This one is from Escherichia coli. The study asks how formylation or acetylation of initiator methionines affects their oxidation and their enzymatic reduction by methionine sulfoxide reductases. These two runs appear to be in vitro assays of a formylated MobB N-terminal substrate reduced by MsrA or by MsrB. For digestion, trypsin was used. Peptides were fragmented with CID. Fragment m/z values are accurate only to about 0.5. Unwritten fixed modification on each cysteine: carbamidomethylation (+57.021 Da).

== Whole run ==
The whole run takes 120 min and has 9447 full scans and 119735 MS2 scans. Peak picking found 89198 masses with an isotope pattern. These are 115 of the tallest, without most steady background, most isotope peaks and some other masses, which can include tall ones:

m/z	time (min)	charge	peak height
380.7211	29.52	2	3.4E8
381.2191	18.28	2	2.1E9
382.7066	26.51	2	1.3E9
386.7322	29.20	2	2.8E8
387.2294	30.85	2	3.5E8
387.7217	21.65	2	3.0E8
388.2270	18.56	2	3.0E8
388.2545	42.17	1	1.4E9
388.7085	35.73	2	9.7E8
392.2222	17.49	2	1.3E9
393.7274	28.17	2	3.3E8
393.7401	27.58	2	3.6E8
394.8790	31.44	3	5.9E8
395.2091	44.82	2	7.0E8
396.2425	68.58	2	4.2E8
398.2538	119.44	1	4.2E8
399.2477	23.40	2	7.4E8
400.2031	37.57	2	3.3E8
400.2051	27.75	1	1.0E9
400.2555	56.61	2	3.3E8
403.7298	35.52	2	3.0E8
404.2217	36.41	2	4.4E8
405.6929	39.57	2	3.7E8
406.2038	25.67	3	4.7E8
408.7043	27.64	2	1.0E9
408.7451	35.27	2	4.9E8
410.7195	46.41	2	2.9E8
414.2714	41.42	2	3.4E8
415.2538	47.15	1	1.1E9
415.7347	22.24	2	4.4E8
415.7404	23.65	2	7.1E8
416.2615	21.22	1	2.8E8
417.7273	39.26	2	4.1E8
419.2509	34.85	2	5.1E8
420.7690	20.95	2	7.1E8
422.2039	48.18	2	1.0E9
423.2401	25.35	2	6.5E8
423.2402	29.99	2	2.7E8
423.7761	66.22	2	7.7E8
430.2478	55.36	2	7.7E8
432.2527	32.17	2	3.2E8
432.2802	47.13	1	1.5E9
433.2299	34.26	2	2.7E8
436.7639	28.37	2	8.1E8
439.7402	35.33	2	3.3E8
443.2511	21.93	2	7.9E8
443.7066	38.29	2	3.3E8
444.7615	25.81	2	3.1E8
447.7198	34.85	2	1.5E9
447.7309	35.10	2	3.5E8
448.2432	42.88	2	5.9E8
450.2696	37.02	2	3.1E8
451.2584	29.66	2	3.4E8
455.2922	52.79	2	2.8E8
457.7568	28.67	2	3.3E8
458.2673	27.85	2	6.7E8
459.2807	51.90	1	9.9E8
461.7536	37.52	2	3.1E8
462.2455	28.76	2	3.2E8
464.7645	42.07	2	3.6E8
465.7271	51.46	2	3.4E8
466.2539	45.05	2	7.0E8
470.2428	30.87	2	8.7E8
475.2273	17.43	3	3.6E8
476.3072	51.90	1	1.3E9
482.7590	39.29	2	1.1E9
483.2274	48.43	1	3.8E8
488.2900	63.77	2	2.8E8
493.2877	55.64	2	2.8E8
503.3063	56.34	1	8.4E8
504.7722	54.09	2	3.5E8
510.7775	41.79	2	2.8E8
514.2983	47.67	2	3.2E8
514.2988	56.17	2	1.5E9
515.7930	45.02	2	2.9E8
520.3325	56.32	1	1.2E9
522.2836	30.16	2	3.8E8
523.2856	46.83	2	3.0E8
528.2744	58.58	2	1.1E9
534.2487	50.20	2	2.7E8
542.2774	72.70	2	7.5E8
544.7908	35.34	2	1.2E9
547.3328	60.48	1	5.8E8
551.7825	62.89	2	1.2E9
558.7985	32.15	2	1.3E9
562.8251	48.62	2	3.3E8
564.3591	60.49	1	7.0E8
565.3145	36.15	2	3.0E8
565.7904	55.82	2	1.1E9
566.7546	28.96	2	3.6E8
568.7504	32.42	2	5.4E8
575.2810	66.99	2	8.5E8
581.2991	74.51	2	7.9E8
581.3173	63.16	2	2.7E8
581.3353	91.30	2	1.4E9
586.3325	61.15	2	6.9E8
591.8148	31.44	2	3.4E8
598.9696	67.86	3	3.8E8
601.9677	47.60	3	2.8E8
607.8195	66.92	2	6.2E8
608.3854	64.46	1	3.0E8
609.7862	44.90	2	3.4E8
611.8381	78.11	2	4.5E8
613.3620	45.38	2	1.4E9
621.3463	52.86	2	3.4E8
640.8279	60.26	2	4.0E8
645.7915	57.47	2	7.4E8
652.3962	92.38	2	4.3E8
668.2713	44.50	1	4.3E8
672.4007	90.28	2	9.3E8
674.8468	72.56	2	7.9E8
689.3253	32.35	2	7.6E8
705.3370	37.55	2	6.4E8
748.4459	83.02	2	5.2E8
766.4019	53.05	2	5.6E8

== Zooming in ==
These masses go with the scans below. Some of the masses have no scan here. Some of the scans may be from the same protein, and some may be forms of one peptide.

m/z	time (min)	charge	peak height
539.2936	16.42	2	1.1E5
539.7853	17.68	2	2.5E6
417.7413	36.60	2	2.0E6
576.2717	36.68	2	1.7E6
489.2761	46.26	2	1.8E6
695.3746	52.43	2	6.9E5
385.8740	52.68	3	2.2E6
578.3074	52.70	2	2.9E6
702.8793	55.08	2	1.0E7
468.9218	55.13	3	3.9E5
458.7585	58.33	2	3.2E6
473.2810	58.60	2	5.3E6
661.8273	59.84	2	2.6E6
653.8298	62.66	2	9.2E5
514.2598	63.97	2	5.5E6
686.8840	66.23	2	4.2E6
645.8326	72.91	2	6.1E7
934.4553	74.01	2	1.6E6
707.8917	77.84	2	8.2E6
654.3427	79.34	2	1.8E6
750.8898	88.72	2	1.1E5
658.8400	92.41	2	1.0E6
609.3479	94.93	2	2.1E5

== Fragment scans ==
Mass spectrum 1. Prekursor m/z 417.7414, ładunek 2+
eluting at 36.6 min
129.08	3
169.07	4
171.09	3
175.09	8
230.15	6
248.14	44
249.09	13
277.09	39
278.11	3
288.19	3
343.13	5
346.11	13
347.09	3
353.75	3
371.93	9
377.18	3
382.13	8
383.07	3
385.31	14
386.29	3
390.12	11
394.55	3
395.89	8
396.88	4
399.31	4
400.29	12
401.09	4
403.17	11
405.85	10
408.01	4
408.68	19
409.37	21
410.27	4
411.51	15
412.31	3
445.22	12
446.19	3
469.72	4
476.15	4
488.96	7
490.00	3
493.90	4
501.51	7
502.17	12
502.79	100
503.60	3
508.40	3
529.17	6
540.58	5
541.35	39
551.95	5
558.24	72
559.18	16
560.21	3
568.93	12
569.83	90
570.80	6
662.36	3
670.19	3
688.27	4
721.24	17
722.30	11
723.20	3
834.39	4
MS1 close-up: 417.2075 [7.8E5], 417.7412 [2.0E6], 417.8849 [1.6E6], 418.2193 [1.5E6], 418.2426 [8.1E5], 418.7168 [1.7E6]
Marked peaks: y(1)-H2O (129.08); b(2) (277.09); y(3) (346.11); b(3) (390.12); prec-H2O 2+ (408.68); y(4) (445.22); y(4) isotope (446.19); y(5) (558.24); y(5) isotope (559.18); b(6)-H2O (670.19); b(6) (688.27); y(6) (721.24)
Hits:
- IM[+31.9898]LVAQK - 90%

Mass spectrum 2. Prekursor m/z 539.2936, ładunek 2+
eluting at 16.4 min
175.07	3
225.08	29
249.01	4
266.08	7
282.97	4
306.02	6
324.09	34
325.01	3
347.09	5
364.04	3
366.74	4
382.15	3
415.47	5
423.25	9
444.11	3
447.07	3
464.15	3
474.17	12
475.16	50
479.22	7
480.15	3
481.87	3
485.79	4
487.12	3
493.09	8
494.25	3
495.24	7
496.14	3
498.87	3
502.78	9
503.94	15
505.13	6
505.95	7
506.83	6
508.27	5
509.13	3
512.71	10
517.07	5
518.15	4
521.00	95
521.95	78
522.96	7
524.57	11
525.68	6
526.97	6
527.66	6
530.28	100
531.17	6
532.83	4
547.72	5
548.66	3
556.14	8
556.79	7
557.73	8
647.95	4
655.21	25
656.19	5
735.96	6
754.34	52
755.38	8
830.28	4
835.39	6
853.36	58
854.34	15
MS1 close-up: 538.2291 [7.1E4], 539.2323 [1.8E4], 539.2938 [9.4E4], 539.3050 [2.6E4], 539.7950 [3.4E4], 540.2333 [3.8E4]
Marked peaks: b(2) (225.08); b(3)-H2O (306.02); b(3) (324.09); b(4) (423.25); prec-H2O 2+ (530.28); y(5) (556.14); y(6) (655.21); y(6) isotope (656.19); y(7) (754.34); y(7) isotope (755.38); b(8) (830.28); y(8)-H2O (835.39); y(8) (853.36); y(8) isotope (854.34)
Hits:
- SHVVVNGHTK - 99%

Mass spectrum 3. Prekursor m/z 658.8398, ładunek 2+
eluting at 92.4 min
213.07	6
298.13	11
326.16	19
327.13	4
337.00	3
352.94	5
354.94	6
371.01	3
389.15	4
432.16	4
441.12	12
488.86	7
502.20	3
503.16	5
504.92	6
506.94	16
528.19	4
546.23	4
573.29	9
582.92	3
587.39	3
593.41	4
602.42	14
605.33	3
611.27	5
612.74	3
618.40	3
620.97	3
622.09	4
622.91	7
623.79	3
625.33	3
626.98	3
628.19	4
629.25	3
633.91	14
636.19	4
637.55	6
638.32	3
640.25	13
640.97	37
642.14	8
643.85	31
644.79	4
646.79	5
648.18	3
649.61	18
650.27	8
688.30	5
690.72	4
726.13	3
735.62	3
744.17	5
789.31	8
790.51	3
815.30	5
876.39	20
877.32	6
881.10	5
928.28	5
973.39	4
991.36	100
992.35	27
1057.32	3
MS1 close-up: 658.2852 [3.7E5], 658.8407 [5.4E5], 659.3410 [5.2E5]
Marked peaks: a(2) (298.13); b(2) (326.16); y(3) (389.15); b(3) (441.12); y(4) (502.20); b(4) (528.19); y(5) (573.29); b(5)-H2O (611.27); b(5) (629.25); prec-H2O 2+ (649.61); y(6) (688.30); b(6)-H2O (726.13); b(6) (744.17); y(7) (789.31); b(7) (815.30); y(8) (876.39); y(8) isotope (877.32); b(8) (928.28); y(9)-H2O (973.39); y(9) (991.36); y(9) isotope (992.35); b(9) (1057.32)
Hits:
- [+26.0157]-IWDSTDALELK - 65%
- other - 35%

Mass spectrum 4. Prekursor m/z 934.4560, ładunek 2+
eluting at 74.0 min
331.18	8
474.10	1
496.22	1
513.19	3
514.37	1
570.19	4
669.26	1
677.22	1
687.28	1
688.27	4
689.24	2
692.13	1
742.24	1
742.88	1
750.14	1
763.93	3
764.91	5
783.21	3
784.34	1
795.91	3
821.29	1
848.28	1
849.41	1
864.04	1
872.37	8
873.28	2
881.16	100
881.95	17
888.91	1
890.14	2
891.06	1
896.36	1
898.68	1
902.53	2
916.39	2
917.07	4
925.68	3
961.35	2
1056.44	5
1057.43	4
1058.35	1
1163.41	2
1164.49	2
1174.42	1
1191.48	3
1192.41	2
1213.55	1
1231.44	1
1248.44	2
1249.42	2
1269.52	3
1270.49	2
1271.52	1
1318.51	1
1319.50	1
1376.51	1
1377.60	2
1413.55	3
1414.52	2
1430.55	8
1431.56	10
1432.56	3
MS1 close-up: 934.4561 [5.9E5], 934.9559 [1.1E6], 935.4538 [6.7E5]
Marked peaks: b(7)-NH3 (688.27); b(7)-NH3 isotope (689.24); y(15) 2+ (795.91); y(8)-H2O (872.37); y(8)-H2O isotope (873.28); prec-H2O 2+ (925.68); y(10) (1163.41); y(10) isotope (1164.49); b(11) (1191.48); b(11) isotope (1192.41)
Hits:
- YNTLGGVCLNVGCIP[+15.9949]SK - 30%
- other - 70%

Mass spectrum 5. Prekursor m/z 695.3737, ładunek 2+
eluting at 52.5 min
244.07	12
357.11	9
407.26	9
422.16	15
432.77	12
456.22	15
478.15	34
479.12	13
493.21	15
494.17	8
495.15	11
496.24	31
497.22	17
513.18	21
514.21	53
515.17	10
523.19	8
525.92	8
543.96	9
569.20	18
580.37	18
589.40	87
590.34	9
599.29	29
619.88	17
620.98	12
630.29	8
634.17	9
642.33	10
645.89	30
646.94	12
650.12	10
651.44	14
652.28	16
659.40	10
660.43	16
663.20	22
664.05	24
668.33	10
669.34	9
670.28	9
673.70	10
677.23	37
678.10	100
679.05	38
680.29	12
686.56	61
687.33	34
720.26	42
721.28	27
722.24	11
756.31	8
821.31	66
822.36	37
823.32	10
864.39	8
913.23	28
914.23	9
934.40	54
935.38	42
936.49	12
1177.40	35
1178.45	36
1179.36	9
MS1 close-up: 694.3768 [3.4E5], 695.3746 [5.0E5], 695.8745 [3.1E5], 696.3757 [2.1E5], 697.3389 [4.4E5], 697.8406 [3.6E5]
Marked peaks: y(4) (422.16); b(4) (456.22); y(5) (493.21); b(5) (569.20); y(12) 2+ (589.40); a(6) (642.33); y(13) 2+ (645.89); b(6)-H2O (652.28); y(7) (663.20); b(6) (670.28); prec-H2O 2+ (686.56); y(8) (720.26); a(8) (756.31); y(9) (821.31); y(9) isotope (822.36); y(10) (934.40); y(12) (1177.40)
Hits:
- VIN[+0.9840]QLTGGLAGM[+15.9949]AK - 70%
- VINQ[+0.9840]LTGGLAGM[+15.9949]AK - 25%

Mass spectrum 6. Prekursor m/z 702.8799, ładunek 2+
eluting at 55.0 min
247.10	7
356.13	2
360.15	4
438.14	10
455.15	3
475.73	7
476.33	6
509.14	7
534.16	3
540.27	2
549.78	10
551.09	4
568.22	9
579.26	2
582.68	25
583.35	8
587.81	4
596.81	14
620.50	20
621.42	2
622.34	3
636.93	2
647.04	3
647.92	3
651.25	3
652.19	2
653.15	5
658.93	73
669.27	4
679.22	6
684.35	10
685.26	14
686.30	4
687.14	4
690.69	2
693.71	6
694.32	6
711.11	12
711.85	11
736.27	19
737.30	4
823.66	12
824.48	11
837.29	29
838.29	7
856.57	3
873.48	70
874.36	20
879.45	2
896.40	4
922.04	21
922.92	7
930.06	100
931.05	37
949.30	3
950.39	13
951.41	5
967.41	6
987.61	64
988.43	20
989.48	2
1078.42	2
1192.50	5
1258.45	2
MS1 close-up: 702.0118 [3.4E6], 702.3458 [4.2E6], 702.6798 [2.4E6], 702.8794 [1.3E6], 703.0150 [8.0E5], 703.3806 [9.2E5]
Marked peaks: y(4) or b(4)-NH3 (438.14); b(4) (455.15); y(10) 2+ (475.73); y(5) (509.14); a(5) (540.27); b(5) (568.22); y(12) 2+ (596.81); y(6) (622.34); b(6)-H2O (651.25); b(6) (669.27); y(7) (679.22); y(8) (736.27); y(8) isotope (737.30); y(9) (837.29); y(9) isotope (838.29); b(9)-NH3 (879.45); b(9) (896.40); y(10) (950.39); y(10) isotope (951.41); b(10) (967.41); y(11) (1078.42); y(12) (1192.50); b(13) (1258.45)
Hits:
- VINQLTGGLAGM[+31.9898]AK - 85%
- other - 15%

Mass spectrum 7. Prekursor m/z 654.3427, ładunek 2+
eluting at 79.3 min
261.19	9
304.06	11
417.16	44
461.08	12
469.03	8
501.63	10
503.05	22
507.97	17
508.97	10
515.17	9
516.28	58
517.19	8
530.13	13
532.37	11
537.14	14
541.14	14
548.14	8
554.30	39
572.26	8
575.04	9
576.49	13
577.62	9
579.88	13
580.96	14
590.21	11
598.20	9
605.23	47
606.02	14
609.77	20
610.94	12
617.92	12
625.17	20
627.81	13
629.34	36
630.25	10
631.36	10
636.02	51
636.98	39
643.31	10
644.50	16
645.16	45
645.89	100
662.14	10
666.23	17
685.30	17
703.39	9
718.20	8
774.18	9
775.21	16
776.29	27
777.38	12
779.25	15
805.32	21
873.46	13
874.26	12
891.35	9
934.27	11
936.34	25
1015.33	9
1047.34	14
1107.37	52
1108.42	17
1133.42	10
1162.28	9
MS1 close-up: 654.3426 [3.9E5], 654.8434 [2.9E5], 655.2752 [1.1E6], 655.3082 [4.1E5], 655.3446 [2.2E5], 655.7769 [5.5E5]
Marked peaks: y(2) (304.06); y(3) (417.16); b(5)-NH3 (515.17); y(4) (516.28); y(4) isotope (517.19); y(9) 2+ (554.30); y(5) (629.34); y(5) isotope (630.25); prec-H2O 2+ (645.16); b(6)-NH3 (662.14); b(7)-H2O (774.18); b(7)-NH3 (775.21); y(6) (776.29); y(6) isotope (777.38); b(8) (891.35); y(7) (936.34); y(9) (1107.37); y(9) isotope (1108.42); b(10) (1133.42)
Hits:
- SLGNCFIVLER - 99%

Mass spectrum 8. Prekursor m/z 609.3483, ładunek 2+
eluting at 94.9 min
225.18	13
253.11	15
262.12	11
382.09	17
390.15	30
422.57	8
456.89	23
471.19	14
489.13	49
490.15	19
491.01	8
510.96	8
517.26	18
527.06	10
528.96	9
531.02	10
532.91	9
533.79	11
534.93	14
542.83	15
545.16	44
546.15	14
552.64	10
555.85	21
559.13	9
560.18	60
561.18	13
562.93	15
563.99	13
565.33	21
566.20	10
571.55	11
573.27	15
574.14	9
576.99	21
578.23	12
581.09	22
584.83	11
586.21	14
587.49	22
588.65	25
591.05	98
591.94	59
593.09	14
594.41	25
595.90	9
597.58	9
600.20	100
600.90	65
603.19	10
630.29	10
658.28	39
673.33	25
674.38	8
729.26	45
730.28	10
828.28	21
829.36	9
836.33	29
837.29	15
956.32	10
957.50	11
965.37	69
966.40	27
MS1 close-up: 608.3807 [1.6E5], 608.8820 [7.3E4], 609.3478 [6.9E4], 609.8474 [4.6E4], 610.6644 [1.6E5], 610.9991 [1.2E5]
Marked peaks: b(2) (253.11); y(2) (262.12); b(3) (382.09); y(3) (390.15); y(4)-H2O (471.19); y(4) (489.13); y(4) isotope (490.15); a(4) (517.26); b(4) (545.16); b(4) isotope (546.15); y(5) (560.18); y(5) isotope (561.18); prec-H2O 2+ (600.20); b(5) (658.28); y(6) (673.33); y(6) isotope (674.38); b(6) (729.26); b(6) isotope (730.28); b(7) (828.28); b(7) isotope (829.36); y(7) (836.33); y(7) isotope (837.29); b(8) (956.32); y(8) (965.37); y(8) isotope (966.40)
Hits:
- [+26.0157]-ILEYLAVQSR - 85%
- other - 15%

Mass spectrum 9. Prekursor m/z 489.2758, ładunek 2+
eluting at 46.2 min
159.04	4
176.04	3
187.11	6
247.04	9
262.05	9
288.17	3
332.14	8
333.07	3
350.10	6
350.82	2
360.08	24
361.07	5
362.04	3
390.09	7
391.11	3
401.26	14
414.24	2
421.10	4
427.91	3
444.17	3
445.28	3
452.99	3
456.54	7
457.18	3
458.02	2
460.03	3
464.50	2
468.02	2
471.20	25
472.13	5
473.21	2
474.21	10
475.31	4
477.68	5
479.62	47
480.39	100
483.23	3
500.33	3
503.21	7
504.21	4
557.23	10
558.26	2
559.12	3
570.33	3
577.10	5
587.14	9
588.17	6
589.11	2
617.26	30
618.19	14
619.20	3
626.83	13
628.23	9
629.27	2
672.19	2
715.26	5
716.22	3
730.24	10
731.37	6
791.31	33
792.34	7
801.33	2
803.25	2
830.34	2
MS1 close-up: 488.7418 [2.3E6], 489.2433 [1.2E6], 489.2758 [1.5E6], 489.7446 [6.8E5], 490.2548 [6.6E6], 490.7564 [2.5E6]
Marked peaks: a(2) (159.04); b(2) (187.11); y(2) (288.17); b(3)-H2O (332.14); b(3) (350.10); y(3) (401.26); b(4) (421.10); b(5)-H2O (460.03); prec-H2O 2+ (480.39); y(4)-NH3 (483.23); y(4) (500.33); y(5) (557.23); y(5) isotope (558.26); b(6)-H2O (559.12); b(6) (577.10); y(6) (628.23); y(6) isotope (629.27); b(7)-H2O (672.19); y(7) (791.31); y(7) isotope (792.34); b(8) (803.25)
Hits:
- SVM[+31.9898]AGVIIR - 90%

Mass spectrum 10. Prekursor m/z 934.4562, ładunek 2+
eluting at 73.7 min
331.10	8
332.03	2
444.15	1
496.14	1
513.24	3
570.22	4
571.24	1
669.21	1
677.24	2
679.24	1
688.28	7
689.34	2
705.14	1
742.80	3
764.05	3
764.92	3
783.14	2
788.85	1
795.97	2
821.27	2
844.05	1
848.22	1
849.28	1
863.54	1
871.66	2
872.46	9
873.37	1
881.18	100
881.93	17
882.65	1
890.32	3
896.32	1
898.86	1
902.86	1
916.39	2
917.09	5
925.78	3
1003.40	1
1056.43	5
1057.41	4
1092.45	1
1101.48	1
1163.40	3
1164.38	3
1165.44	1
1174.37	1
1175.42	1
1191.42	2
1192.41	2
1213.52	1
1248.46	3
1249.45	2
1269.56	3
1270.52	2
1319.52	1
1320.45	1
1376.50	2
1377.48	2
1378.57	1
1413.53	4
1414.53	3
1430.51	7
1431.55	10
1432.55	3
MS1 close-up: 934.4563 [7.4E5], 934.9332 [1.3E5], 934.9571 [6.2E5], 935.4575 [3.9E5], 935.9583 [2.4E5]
Marked peaks: b(7)-NH3 (688.28); b(7)-NH3 isotope (689.34); y(8)-H2O (872.46); y(8) (890.32); y(10) (1163.40); y(10) isotope (1164.38); b(11) (1191.42); b(11) isotope (1192.41); b(12) (1248.46); b(12) isotope (1249.45); y(13) (1376.50); y(13) isotope (1377.48)
Hits:
- YNTLGGVCLNVGCIP[+15.9949]SK - 25%
- other - 75%

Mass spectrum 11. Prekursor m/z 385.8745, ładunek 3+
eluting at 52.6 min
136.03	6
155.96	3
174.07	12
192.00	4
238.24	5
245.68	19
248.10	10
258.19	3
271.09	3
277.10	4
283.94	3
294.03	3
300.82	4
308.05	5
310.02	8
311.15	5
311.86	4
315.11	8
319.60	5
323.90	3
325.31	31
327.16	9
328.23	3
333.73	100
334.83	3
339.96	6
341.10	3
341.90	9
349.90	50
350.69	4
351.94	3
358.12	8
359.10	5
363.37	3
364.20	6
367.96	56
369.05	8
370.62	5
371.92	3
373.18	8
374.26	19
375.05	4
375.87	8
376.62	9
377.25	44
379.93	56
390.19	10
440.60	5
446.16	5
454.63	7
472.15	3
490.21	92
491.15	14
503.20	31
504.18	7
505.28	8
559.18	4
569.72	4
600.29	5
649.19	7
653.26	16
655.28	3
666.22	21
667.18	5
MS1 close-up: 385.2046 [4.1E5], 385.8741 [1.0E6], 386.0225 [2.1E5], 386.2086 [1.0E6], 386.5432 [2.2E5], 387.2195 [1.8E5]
Marked peaks: y(4) 2+ (245.68); y(2) (248.10); y(5) 2+ (327.16); b(5) 2+ (333.73); b(3)-NH3 (373.18); y(3) (377.25); prec-H2O 3+ (379.93); b(3) or b(6) 2+ (390.19); b(7) 2+ (454.63); y(4) (490.21); y(4) isotope (491.15); b(4) (503.20); b(4) isotope (504.18); b(8) 2+ or y(8)-H2O 2+ (505.28); y(5) (653.26); b(5) (666.22); b(5) isotope (667.18)
Hits:
- KFNLM[+31.9898]LETK - 90%

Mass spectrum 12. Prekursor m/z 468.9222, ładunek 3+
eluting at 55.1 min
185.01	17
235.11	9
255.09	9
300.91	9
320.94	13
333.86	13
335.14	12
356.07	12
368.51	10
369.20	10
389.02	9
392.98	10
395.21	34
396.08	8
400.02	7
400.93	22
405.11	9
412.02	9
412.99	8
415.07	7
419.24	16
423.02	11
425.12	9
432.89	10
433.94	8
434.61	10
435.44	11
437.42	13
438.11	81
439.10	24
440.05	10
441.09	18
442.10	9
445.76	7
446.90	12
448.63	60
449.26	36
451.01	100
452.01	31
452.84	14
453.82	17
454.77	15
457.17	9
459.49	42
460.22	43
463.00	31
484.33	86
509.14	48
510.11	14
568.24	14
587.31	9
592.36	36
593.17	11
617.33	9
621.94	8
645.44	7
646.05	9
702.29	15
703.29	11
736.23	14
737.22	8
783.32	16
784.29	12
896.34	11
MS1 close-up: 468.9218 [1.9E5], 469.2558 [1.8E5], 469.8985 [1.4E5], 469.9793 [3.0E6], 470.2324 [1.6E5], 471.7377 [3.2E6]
Marked peaks: a(2) (185.01); y(5) 2+ (255.09); y(8) 2+ (368.51); y(9) 2+ (419.24); y(4) (438.11); y(4) isotope (439.10); b(9) 2+ (448.63); prec-H2O 3+ (463.00); b(10) 2+ (484.33); y(5) (509.14); y(5) isotope (510.11); b(5) (568.24); y(8) (736.23); y(8) isotope (737.22); b(8) (783.32); b(9) (896.34)
Hits:
- VINQLTGGLAGM[+31.9898]AK - 40%
- other - 60%

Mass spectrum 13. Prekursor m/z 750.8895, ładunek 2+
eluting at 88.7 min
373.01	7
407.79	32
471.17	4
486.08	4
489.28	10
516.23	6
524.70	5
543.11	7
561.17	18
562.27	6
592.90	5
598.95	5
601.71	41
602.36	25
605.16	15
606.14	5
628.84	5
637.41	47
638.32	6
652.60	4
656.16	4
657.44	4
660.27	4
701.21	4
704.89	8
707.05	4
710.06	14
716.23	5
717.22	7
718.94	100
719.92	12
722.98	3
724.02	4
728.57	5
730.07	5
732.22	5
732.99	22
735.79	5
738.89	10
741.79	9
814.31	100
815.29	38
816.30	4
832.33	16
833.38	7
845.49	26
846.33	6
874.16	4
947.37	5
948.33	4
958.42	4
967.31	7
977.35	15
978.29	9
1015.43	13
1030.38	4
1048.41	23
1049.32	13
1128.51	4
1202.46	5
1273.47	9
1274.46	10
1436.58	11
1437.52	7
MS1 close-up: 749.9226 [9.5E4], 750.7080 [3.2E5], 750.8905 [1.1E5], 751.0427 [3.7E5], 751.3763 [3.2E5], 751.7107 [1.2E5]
Marked peaks: b(3) (373.01); b(4) (486.08); y(4) (516.23); b(5) (543.11); b(6) (656.16); prec-H2O 2+ (741.79); y(7) (845.49); y(7) isotope (846.33); y(8) (958.42); b(9)-H2O (967.31); y(9) (1015.43)
Hits:
- [+26.0157]-CADLGLETVIVER - 35%
- other - 65%

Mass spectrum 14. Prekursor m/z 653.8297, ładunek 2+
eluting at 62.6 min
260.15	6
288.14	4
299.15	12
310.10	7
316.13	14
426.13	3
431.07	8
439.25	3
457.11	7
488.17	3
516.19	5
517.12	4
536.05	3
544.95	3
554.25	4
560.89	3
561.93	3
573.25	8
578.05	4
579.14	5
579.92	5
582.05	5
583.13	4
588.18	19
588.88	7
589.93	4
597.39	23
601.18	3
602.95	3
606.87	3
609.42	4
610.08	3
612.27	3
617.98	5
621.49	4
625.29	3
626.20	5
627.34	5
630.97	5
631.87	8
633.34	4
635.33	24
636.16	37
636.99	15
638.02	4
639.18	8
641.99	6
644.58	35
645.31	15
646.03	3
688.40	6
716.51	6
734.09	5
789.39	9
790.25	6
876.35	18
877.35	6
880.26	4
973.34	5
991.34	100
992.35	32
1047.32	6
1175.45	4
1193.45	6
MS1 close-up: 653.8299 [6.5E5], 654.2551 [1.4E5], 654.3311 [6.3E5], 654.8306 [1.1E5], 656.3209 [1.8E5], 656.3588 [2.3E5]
Marked peaks: y(2) (260.15); a(2) (288.14); b(2) (316.13); b(3) (431.07); y(5) (573.25); y(10)-H2O 2+ (588.18); y(10) 2+ (597.39); b(5)-H2O (601.18); prec-H2O 2+ (644.58); y(6) (688.40); y(7) (789.39); y(8) (876.35); y(8) isotope (877.35); y(9)-H2O (973.34); y(9) (991.34); y(9) isotope (992.35); b(9) (1047.32); y(10)-H2O (1175.45); y(10) (1193.45)
Hits:
- IW[+15.9949]DSTDALELK - 90%

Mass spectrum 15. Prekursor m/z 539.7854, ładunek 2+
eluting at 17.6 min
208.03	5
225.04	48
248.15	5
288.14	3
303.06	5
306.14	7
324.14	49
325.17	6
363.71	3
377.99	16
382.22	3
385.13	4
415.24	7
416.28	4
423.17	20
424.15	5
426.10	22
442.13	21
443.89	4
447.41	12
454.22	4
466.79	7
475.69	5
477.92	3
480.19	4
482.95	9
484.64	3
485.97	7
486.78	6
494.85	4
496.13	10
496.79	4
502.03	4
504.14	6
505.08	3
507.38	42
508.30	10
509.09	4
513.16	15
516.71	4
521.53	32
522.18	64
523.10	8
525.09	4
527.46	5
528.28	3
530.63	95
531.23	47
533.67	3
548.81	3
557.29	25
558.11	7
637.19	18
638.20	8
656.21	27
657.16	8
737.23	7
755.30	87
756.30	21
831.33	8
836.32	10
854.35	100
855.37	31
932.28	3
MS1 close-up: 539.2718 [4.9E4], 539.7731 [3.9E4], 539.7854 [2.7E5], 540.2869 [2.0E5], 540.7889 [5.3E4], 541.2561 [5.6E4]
Relative to scan 2, the neutral mass is about 0.98 Da heavier. Recurring here: that scan's b(2), b(3) and b(4).
Marked peaks: b(2) (225.04); y(2) (248.15); b(3)-H2O (306.14); b(3) (324.14); y(7) 2+ (377.99); y(3) (385.13); b(4) (423.17); y(4) (442.13); y(9) 2+ (496.13); b(5)-H2O (504.14); b(5) (522.18); b(5) isotope (523.10); prec-H2O 2+ (530.63); y(5) (557.29); y(5) isotope (558.11); b(6) (637.19); y(6) (656.21); y(6) isotope (657.16); y(7)-H2O (737.23); y(7) (755.30); y(7) isotope (756.30); b(8) (831.33); y(8)-H2O (836.32); y(8) (854.35); y(8) isotope (855.37); b(9) (932.28)
Hits:
- SHVVVN[+0.9840]GHTK - 99%

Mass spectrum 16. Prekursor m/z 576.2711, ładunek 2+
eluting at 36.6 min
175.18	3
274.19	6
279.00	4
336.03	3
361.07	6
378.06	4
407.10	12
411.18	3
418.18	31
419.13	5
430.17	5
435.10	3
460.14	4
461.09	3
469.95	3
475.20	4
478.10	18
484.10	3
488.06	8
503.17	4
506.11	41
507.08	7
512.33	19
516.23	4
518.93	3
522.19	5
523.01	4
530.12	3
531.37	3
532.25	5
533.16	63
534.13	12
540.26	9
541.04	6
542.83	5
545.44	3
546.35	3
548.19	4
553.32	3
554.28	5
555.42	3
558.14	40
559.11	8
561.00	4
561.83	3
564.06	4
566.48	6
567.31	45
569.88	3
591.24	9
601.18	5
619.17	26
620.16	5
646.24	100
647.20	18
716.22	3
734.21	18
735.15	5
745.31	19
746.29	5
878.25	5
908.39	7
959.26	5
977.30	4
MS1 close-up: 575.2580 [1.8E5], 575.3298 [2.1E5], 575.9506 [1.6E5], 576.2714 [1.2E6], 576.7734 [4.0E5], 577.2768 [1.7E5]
Marked peaks: y(1) (175.18); y(2) (274.19); y(3) (361.07); b(4) (407.10); y(4) (418.18); y(4) isotope (419.13); a(5) (478.10); b(5)-H2O (488.06); b(5) (506.11); b(5) isotope (507.08); y(9) 2+ (512.33); y(5)-NH3 (516.23); y(5) (533.16); y(5) isotope (534.13); prec-H2O 2+ (567.31); a(6) (591.24); b(6)-H2O (601.18); b(6) (619.17); b(6) isotope (620.16); y(6) (646.24); y(6) isotope (647.20); b(7)-H2O (716.22); b(7) (734.21); b(7) isotope (735.15); y(7) (745.31); y(7) isotope (746.29); b(9) (878.25); y(8) (908.39); b(10)-H2O (959.26); b(10) (977.30)
Hits:
- AGDM[+31.9898]VIDGSVR - 90%

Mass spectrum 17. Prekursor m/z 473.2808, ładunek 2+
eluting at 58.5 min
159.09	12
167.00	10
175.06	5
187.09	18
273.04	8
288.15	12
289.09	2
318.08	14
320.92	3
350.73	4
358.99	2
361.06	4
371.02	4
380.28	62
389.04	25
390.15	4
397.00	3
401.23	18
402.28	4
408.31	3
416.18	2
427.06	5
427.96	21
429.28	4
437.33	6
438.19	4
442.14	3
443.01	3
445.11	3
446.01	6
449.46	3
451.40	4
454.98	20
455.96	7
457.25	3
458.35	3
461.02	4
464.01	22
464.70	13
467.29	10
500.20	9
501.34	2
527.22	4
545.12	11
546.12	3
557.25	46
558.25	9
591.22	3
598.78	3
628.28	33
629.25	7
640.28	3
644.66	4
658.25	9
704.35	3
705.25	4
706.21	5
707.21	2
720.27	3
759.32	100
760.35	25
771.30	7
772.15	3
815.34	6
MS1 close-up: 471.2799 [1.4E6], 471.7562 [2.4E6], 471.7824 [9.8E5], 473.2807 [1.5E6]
Against scan 9, the neutral mass is about 31.99 Da lighter. Recurring here: scan 9's b(2), y(2), y(3), y(4), y(5) and y(6). Shifted by that mass: scan 9's b(3) to 318.08, b(4) to 389.04, b(6) to 545.12, b(8) to 771.30, y(7) to 759.32.
Marked peaks: a(2) (159.09); y(1) (175.06); b(2) (187.09); y(2) (288.15); b(3) (318.08); a(4) (361.06); b(4)-H2O (371.02); y(7) 2+ (380.28); b(4) (389.04); b(4) isotope (390.15); y(3) (401.23); y(3) isotope (402.28); b(5) (446.01); prec-H2O 2+ (464.01); y(4) (500.20); y(4) isotope (501.34); b(6)-H2O (527.22); b(6) (545.12); b(6) isotope (546.12); y(5) (557.25); y(5) isotope (558.25); y(6) (628.28); y(6) isotope (629.25); b(7)-H2O (640.28); b(7) (658.25); y(7) (759.32); y(7) isotope (760.35); b(8) (771.30); b(8) isotope (772.15)
Hits:
- SVMAGVIIR - 99%

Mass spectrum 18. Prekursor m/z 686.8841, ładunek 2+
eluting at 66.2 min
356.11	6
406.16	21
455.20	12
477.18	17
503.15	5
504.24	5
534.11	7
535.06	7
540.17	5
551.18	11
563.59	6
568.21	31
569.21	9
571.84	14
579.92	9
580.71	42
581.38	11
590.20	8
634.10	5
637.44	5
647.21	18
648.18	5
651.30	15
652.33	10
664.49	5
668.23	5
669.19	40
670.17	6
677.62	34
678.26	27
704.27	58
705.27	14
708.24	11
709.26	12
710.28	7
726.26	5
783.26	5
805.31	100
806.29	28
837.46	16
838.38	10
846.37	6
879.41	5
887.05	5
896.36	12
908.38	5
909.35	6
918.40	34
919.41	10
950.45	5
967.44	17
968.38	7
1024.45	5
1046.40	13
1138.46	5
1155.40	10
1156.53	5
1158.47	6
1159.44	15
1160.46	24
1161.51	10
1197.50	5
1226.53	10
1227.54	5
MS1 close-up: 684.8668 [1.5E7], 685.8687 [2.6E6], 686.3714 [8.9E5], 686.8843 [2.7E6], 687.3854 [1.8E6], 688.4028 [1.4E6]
Against scan 6, the neutral mass is about 31.99 Da lighter. Recurring here: that scan's b(4), b(5), b(6), b(9) and b(10). Moved by the same mass: that scan's b(13) to 1226.53, y(5) to 477.18, y(6) to 590.20, y(7) to 647.21, y(8) to 704.27.
Marked peaks: y(4) (406.16); b(4) (455.20); y(5) (477.18); a(5) (540.17); b(5)-NH3 (551.18); b(5) (568.21); b(5) isotope (569.21); y(12)-H2O 2+ (571.84); y(12) 2+ (580.71); y(6) (590.20); y(13) 2+ (637.44); y(7) (647.21); y(7) isotope (648.18); b(6)-H2O (651.30); b(6) (669.19); b(6) isotope (670.17); prec-H2O 2+ (677.62); y(8) (704.27); y(8) isotope (705.27); b(7)-H2O (708.24); b(7)-NH3 (709.26); b(7)-NH3 isotope (710.28); b(7) (726.26); b(8) (783.26); y(9) (805.31); y(9) isotope (806.29); b(9)-NH3 (879.41); b(9) (896.36); y(10) (918.40); y(10) isotope (919.41); b(10)-NH3 (950.45); b(10) (967.44); b(10) isotope (968.38); b(11) (1024.45); y(11) (1046.40); b(12)-NH3 (1138.46); b(12) (1155.40); b(12) isotope (1156.53); y(12) (1160.46); y(12) isotope (1161.51); b(13) (1226.53); b(13) isotope (1227.54)
Hits:
- VINQLTGGLAGMAK - 99%

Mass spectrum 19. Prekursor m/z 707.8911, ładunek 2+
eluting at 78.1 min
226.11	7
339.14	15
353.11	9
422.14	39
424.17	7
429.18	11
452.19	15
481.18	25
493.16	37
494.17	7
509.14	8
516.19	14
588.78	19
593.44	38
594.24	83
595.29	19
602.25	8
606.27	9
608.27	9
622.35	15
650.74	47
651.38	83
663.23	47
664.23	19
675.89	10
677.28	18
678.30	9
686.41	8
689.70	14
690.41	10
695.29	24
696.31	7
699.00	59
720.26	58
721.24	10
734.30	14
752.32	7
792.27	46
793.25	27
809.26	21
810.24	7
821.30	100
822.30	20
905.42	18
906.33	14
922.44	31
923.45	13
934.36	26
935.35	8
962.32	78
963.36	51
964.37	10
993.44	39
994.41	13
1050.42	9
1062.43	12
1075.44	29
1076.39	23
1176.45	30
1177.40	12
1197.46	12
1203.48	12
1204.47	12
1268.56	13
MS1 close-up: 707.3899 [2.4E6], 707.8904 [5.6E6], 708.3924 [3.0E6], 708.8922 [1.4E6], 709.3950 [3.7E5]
Marked peaks: b(3) (353.11); y(4) (422.14); b(4) (481.18); y(5) (493.16); y(5) isotope (494.17); y(12) 2+ (588.78); b(5) (594.24); b(5) isotope (595.29); y(6) (606.27); y(7) (663.23); y(7) isotope (664.23); b(6)-H2O (677.28); b(6) (695.29); b(6) isotope (696.31); prec-H2O 2+ (699.00); y(8) (720.26); y(8) isotope (721.24); b(7)-H2O (734.30); b(7) (752.32); b(8)-NH3 (792.27); b(8)-NH3 isotope (793.25); b(8) (809.26); b(8) isotope (810.24); y(9) (821.30); y(9) isotope (822.30); b(9)-NH3 (905.42); b(9)-NH3 isotope (906.33); b(9) (922.44); b(9) isotope (923.45); y(10) (934.36); y(10) isotope (935.35); b(10) (993.44); b(10) isotope (994.41); b(11) (1050.42); y(11) (1062.43); y(12) (1176.45); y(12) isotope (1177.40); b(12) (1197.46); b(13) (1268.56)
Hits:
- [+26.0157]-VINQLTGGLAGM[+15.9949]AK - 90%

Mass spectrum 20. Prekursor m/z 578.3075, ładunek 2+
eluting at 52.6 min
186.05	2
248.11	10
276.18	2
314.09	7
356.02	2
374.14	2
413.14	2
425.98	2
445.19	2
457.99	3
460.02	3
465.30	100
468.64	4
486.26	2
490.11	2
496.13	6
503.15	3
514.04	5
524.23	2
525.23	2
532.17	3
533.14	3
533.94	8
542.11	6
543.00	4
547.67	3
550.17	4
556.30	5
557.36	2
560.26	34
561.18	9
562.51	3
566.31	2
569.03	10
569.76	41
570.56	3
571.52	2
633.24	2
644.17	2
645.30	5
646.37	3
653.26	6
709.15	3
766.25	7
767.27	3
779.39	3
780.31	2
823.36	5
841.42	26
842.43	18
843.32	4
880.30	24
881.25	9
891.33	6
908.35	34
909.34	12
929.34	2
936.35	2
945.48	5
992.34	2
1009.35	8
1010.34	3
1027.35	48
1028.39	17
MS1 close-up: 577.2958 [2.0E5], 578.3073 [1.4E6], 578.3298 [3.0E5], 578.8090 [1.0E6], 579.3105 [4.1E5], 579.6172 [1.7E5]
The same neutral mass as scan 11, in a different charge state and at about the same time. Shared peaks include that scan's b(4), y(4) and y(5).
Marked peaks: y(2) or a(2) (248.11); b(2) (276.18); y(4) (490.11); b(4) (503.15); prec-H2O 2+ (569.03); y(5) (653.26); y(6) (766.25); y(6) isotope (767.27); b(6) (779.39); y(7) (880.30); y(7) isotope (881.25); b(7)-NH3 (891.33); b(7) (908.35); b(7) isotope (909.34); b(8)-NH3 (992.34); y(8) (1027.35); y(8) isotope (1028.39)
Hits:
- KFNLM[+31.9898]LETK - 90%

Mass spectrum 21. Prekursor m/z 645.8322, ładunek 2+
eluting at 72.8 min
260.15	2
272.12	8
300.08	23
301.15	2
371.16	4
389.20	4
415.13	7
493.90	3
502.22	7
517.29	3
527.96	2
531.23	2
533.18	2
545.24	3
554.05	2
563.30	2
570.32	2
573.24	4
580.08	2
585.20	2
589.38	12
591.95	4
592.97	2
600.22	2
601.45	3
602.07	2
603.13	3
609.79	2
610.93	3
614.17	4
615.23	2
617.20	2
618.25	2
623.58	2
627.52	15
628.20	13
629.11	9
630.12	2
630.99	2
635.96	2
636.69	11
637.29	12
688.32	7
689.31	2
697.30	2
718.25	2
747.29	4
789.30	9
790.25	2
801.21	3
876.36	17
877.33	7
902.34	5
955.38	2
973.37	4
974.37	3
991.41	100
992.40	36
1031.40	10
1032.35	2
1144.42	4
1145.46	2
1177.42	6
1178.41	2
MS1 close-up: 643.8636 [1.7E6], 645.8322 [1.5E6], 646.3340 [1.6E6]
Against scan 14, this peptide measures about 16.00 Da lighter. Shared peaks include that scan's y(2), y(5), y(6), y(8) and y(9). Moved by the same mass, divided by the ion's charge: scan 14's b(2) to 300.08, b(3) to 415.13, b(9) to 1031.40, y(10) to 1177.42, y(10) 2+ to 589.38.
Marked peaks: y(2) (260.15); a(2) (272.12); b(2) (300.08); y(3)-H2O (371.16); y(3) (389.20); b(3) (415.13); y(5) (573.24); b(5)-H2O (585.20); y(10) 2+ (589.38); b(5) (603.13); prec-H2O 2+ (636.69); y(6) (688.32); y(6) isotope (689.31); b(6) (718.25); b(7) or y(7) (789.30); y(8) (876.36); y(8) isotope (877.33); b(8) (902.34); y(9)-H2O (973.37); y(9) (991.41); y(9) isotope (992.40); b(9) (1031.40); b(9) isotope (1032.35); b(10) (1144.42); b(10) isotope (1145.46); y(10) (1177.42); y(10) isotope (1178.41)
Hits:
- IWDSTDALELK - 99%

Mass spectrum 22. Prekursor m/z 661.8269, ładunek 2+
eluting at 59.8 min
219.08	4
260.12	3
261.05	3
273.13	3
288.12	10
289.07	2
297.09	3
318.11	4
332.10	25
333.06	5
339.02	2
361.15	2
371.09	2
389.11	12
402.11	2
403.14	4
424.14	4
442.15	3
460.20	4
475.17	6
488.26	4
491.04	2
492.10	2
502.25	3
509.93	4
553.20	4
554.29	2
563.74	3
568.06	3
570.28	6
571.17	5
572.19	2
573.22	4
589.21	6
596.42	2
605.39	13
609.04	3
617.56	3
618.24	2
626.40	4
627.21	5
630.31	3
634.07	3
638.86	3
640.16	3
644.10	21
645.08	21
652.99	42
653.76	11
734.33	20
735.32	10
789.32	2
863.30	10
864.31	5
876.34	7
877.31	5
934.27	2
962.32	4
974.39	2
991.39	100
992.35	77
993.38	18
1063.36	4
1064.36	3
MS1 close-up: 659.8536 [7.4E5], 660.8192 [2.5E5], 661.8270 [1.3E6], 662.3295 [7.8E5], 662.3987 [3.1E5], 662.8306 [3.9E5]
Compared with scan 21, this peptide measures about 31.99 Da heavier. Shared peaks include scan 21's y(2), y(3), y(5), y(8) and y(9). Moved by the same mass, divided by the ion's charge: that scan's b(2) to 332.10, b(8) to 934.27, b(9) to 1063.36, y(10) 2+ to 605.39.
Marked peaks: y(2) (260.12); b(2) (332.10); y(3)-H2O (371.09); y(3) (389.11); y(4) (502.25); y(5) (573.22); y(10) 2+ (605.39); prec-H2O 2+ (652.99); y(7) (789.32); y(8) (876.34); y(8) isotope (877.31); b(8) (934.27); y(9)-NH3 (974.39); y(9) (991.39); y(9) isotope (992.35); b(9) (1063.36); b(9) isotope (1064.36)
Hits:
- IW[+31.9898]DSTDALELK - 90%

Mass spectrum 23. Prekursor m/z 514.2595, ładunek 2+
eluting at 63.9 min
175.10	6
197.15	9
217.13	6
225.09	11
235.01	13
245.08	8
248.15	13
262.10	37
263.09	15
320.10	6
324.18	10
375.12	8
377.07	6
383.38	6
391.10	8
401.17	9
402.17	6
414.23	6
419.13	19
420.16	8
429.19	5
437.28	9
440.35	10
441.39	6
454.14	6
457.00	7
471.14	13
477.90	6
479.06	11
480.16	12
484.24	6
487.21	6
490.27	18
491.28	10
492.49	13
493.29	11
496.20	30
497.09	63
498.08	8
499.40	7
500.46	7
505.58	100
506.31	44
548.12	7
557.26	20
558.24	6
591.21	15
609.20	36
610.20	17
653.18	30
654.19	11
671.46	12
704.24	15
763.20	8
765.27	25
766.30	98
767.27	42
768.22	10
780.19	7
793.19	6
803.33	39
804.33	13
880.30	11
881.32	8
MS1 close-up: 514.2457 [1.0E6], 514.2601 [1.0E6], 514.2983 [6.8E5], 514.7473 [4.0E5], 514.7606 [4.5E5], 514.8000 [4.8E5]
Compared with scan 20, this peptide measures about 128.10 Da lighter. Shared peaks include scan 20's y(4), y(5), y(6) and y(7). Moved by the same mass: scan 20's b(4) to 375.12 (b(3) here).
Marked peaks: b(2)-NH3 (245.08); y(2) (248.15); b(2) (262.10); b(3) (375.12); y(3) (377.07); y(4) (490.27); prec-H2O 2+ (505.58); y(5) (653.18); y(5) isotope (654.19); y(6) (766.30); y(6) isotope (767.27); y(7) (880.30)
Hits:
- FNLM[+31.9898]LETK - 90%

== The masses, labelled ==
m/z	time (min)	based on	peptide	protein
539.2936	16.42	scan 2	SHVVVNGHTK	lpxA
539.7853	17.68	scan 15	SHVVVN[+0.9840]GHTK	lpxA
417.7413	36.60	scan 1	IM[+31.9898]LVAQK	lon
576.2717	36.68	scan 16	AGDM[+31.9898]VIDGSVR	atpH
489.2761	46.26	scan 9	SVM[+31.9898]AGVIIR	atpH
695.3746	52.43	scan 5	VIN[+0.9840]QLTGGLAGM[+15.9949]AK (site uncertain)	lpdA
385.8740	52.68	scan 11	KFNLM[+31.9898]LETK	lpdA
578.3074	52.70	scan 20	KFNLM[+31.9898]LETK	lpdA
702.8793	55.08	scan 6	VINQLTGGLAGM[+31.9898]AK	lpdA
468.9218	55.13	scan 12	VINQLTGGLAGM[+31.9898]AK (only a guess)	lpdA, if the peptide is right
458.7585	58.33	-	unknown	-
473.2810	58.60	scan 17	SVMAGVIIR	atpH
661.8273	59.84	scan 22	IW[+31.9898]DSTDALELK	lpdA
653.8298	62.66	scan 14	IW[+15.9949]DSTDALELK	lpdA
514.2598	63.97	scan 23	FNLM[+31.9898]LETK	lpdA
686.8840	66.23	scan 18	VINQLTGGLAGMAK	lpdA
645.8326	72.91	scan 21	IWDSTDALELK	lpdA
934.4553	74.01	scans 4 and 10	YNTLGGVCLNVGCIP[+15.9949]SK (only a guess)	lpdA, if the peptide is right
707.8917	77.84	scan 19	[+26.0157]-VINQLTGGLAGM[+15.9949]AK	lpdA
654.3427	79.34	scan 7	SLGNCFIVLER	moeA
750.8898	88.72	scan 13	[+26.0157]-CADLGLETVIVER (only a guess)	lpdA, if the peptide is right
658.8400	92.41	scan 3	[+26.0157]-IWDSTDALELK (uncertain)	lpdA, if the peptide is right
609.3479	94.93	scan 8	[+26.0157]-ILEYLAVQSR	lon

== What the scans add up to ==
- Scans 1 and 8: 2 peptides of Lon protease (lon, P0A9M0). These scans cover residues 50-56 and 334-343 of its 784 residues.
- Scans 5, 6, 11, 14, 18, 19, 20, 21, 22 and 23: 4 peptides of Dihydrolipoyl dehydrogenase (lpdA, P0A9P2). These scans cover residues 93-106, 162-172 and 229-237 of its 474 residues. Scans 3, 4, 10, 12 and 13 may belong here too.
- Scans 9, 16 and 17: 2 peptides of ATP synthase subunit delta (atpH, P0ABA5). These scans cover residues 146-165 of its 177 residues.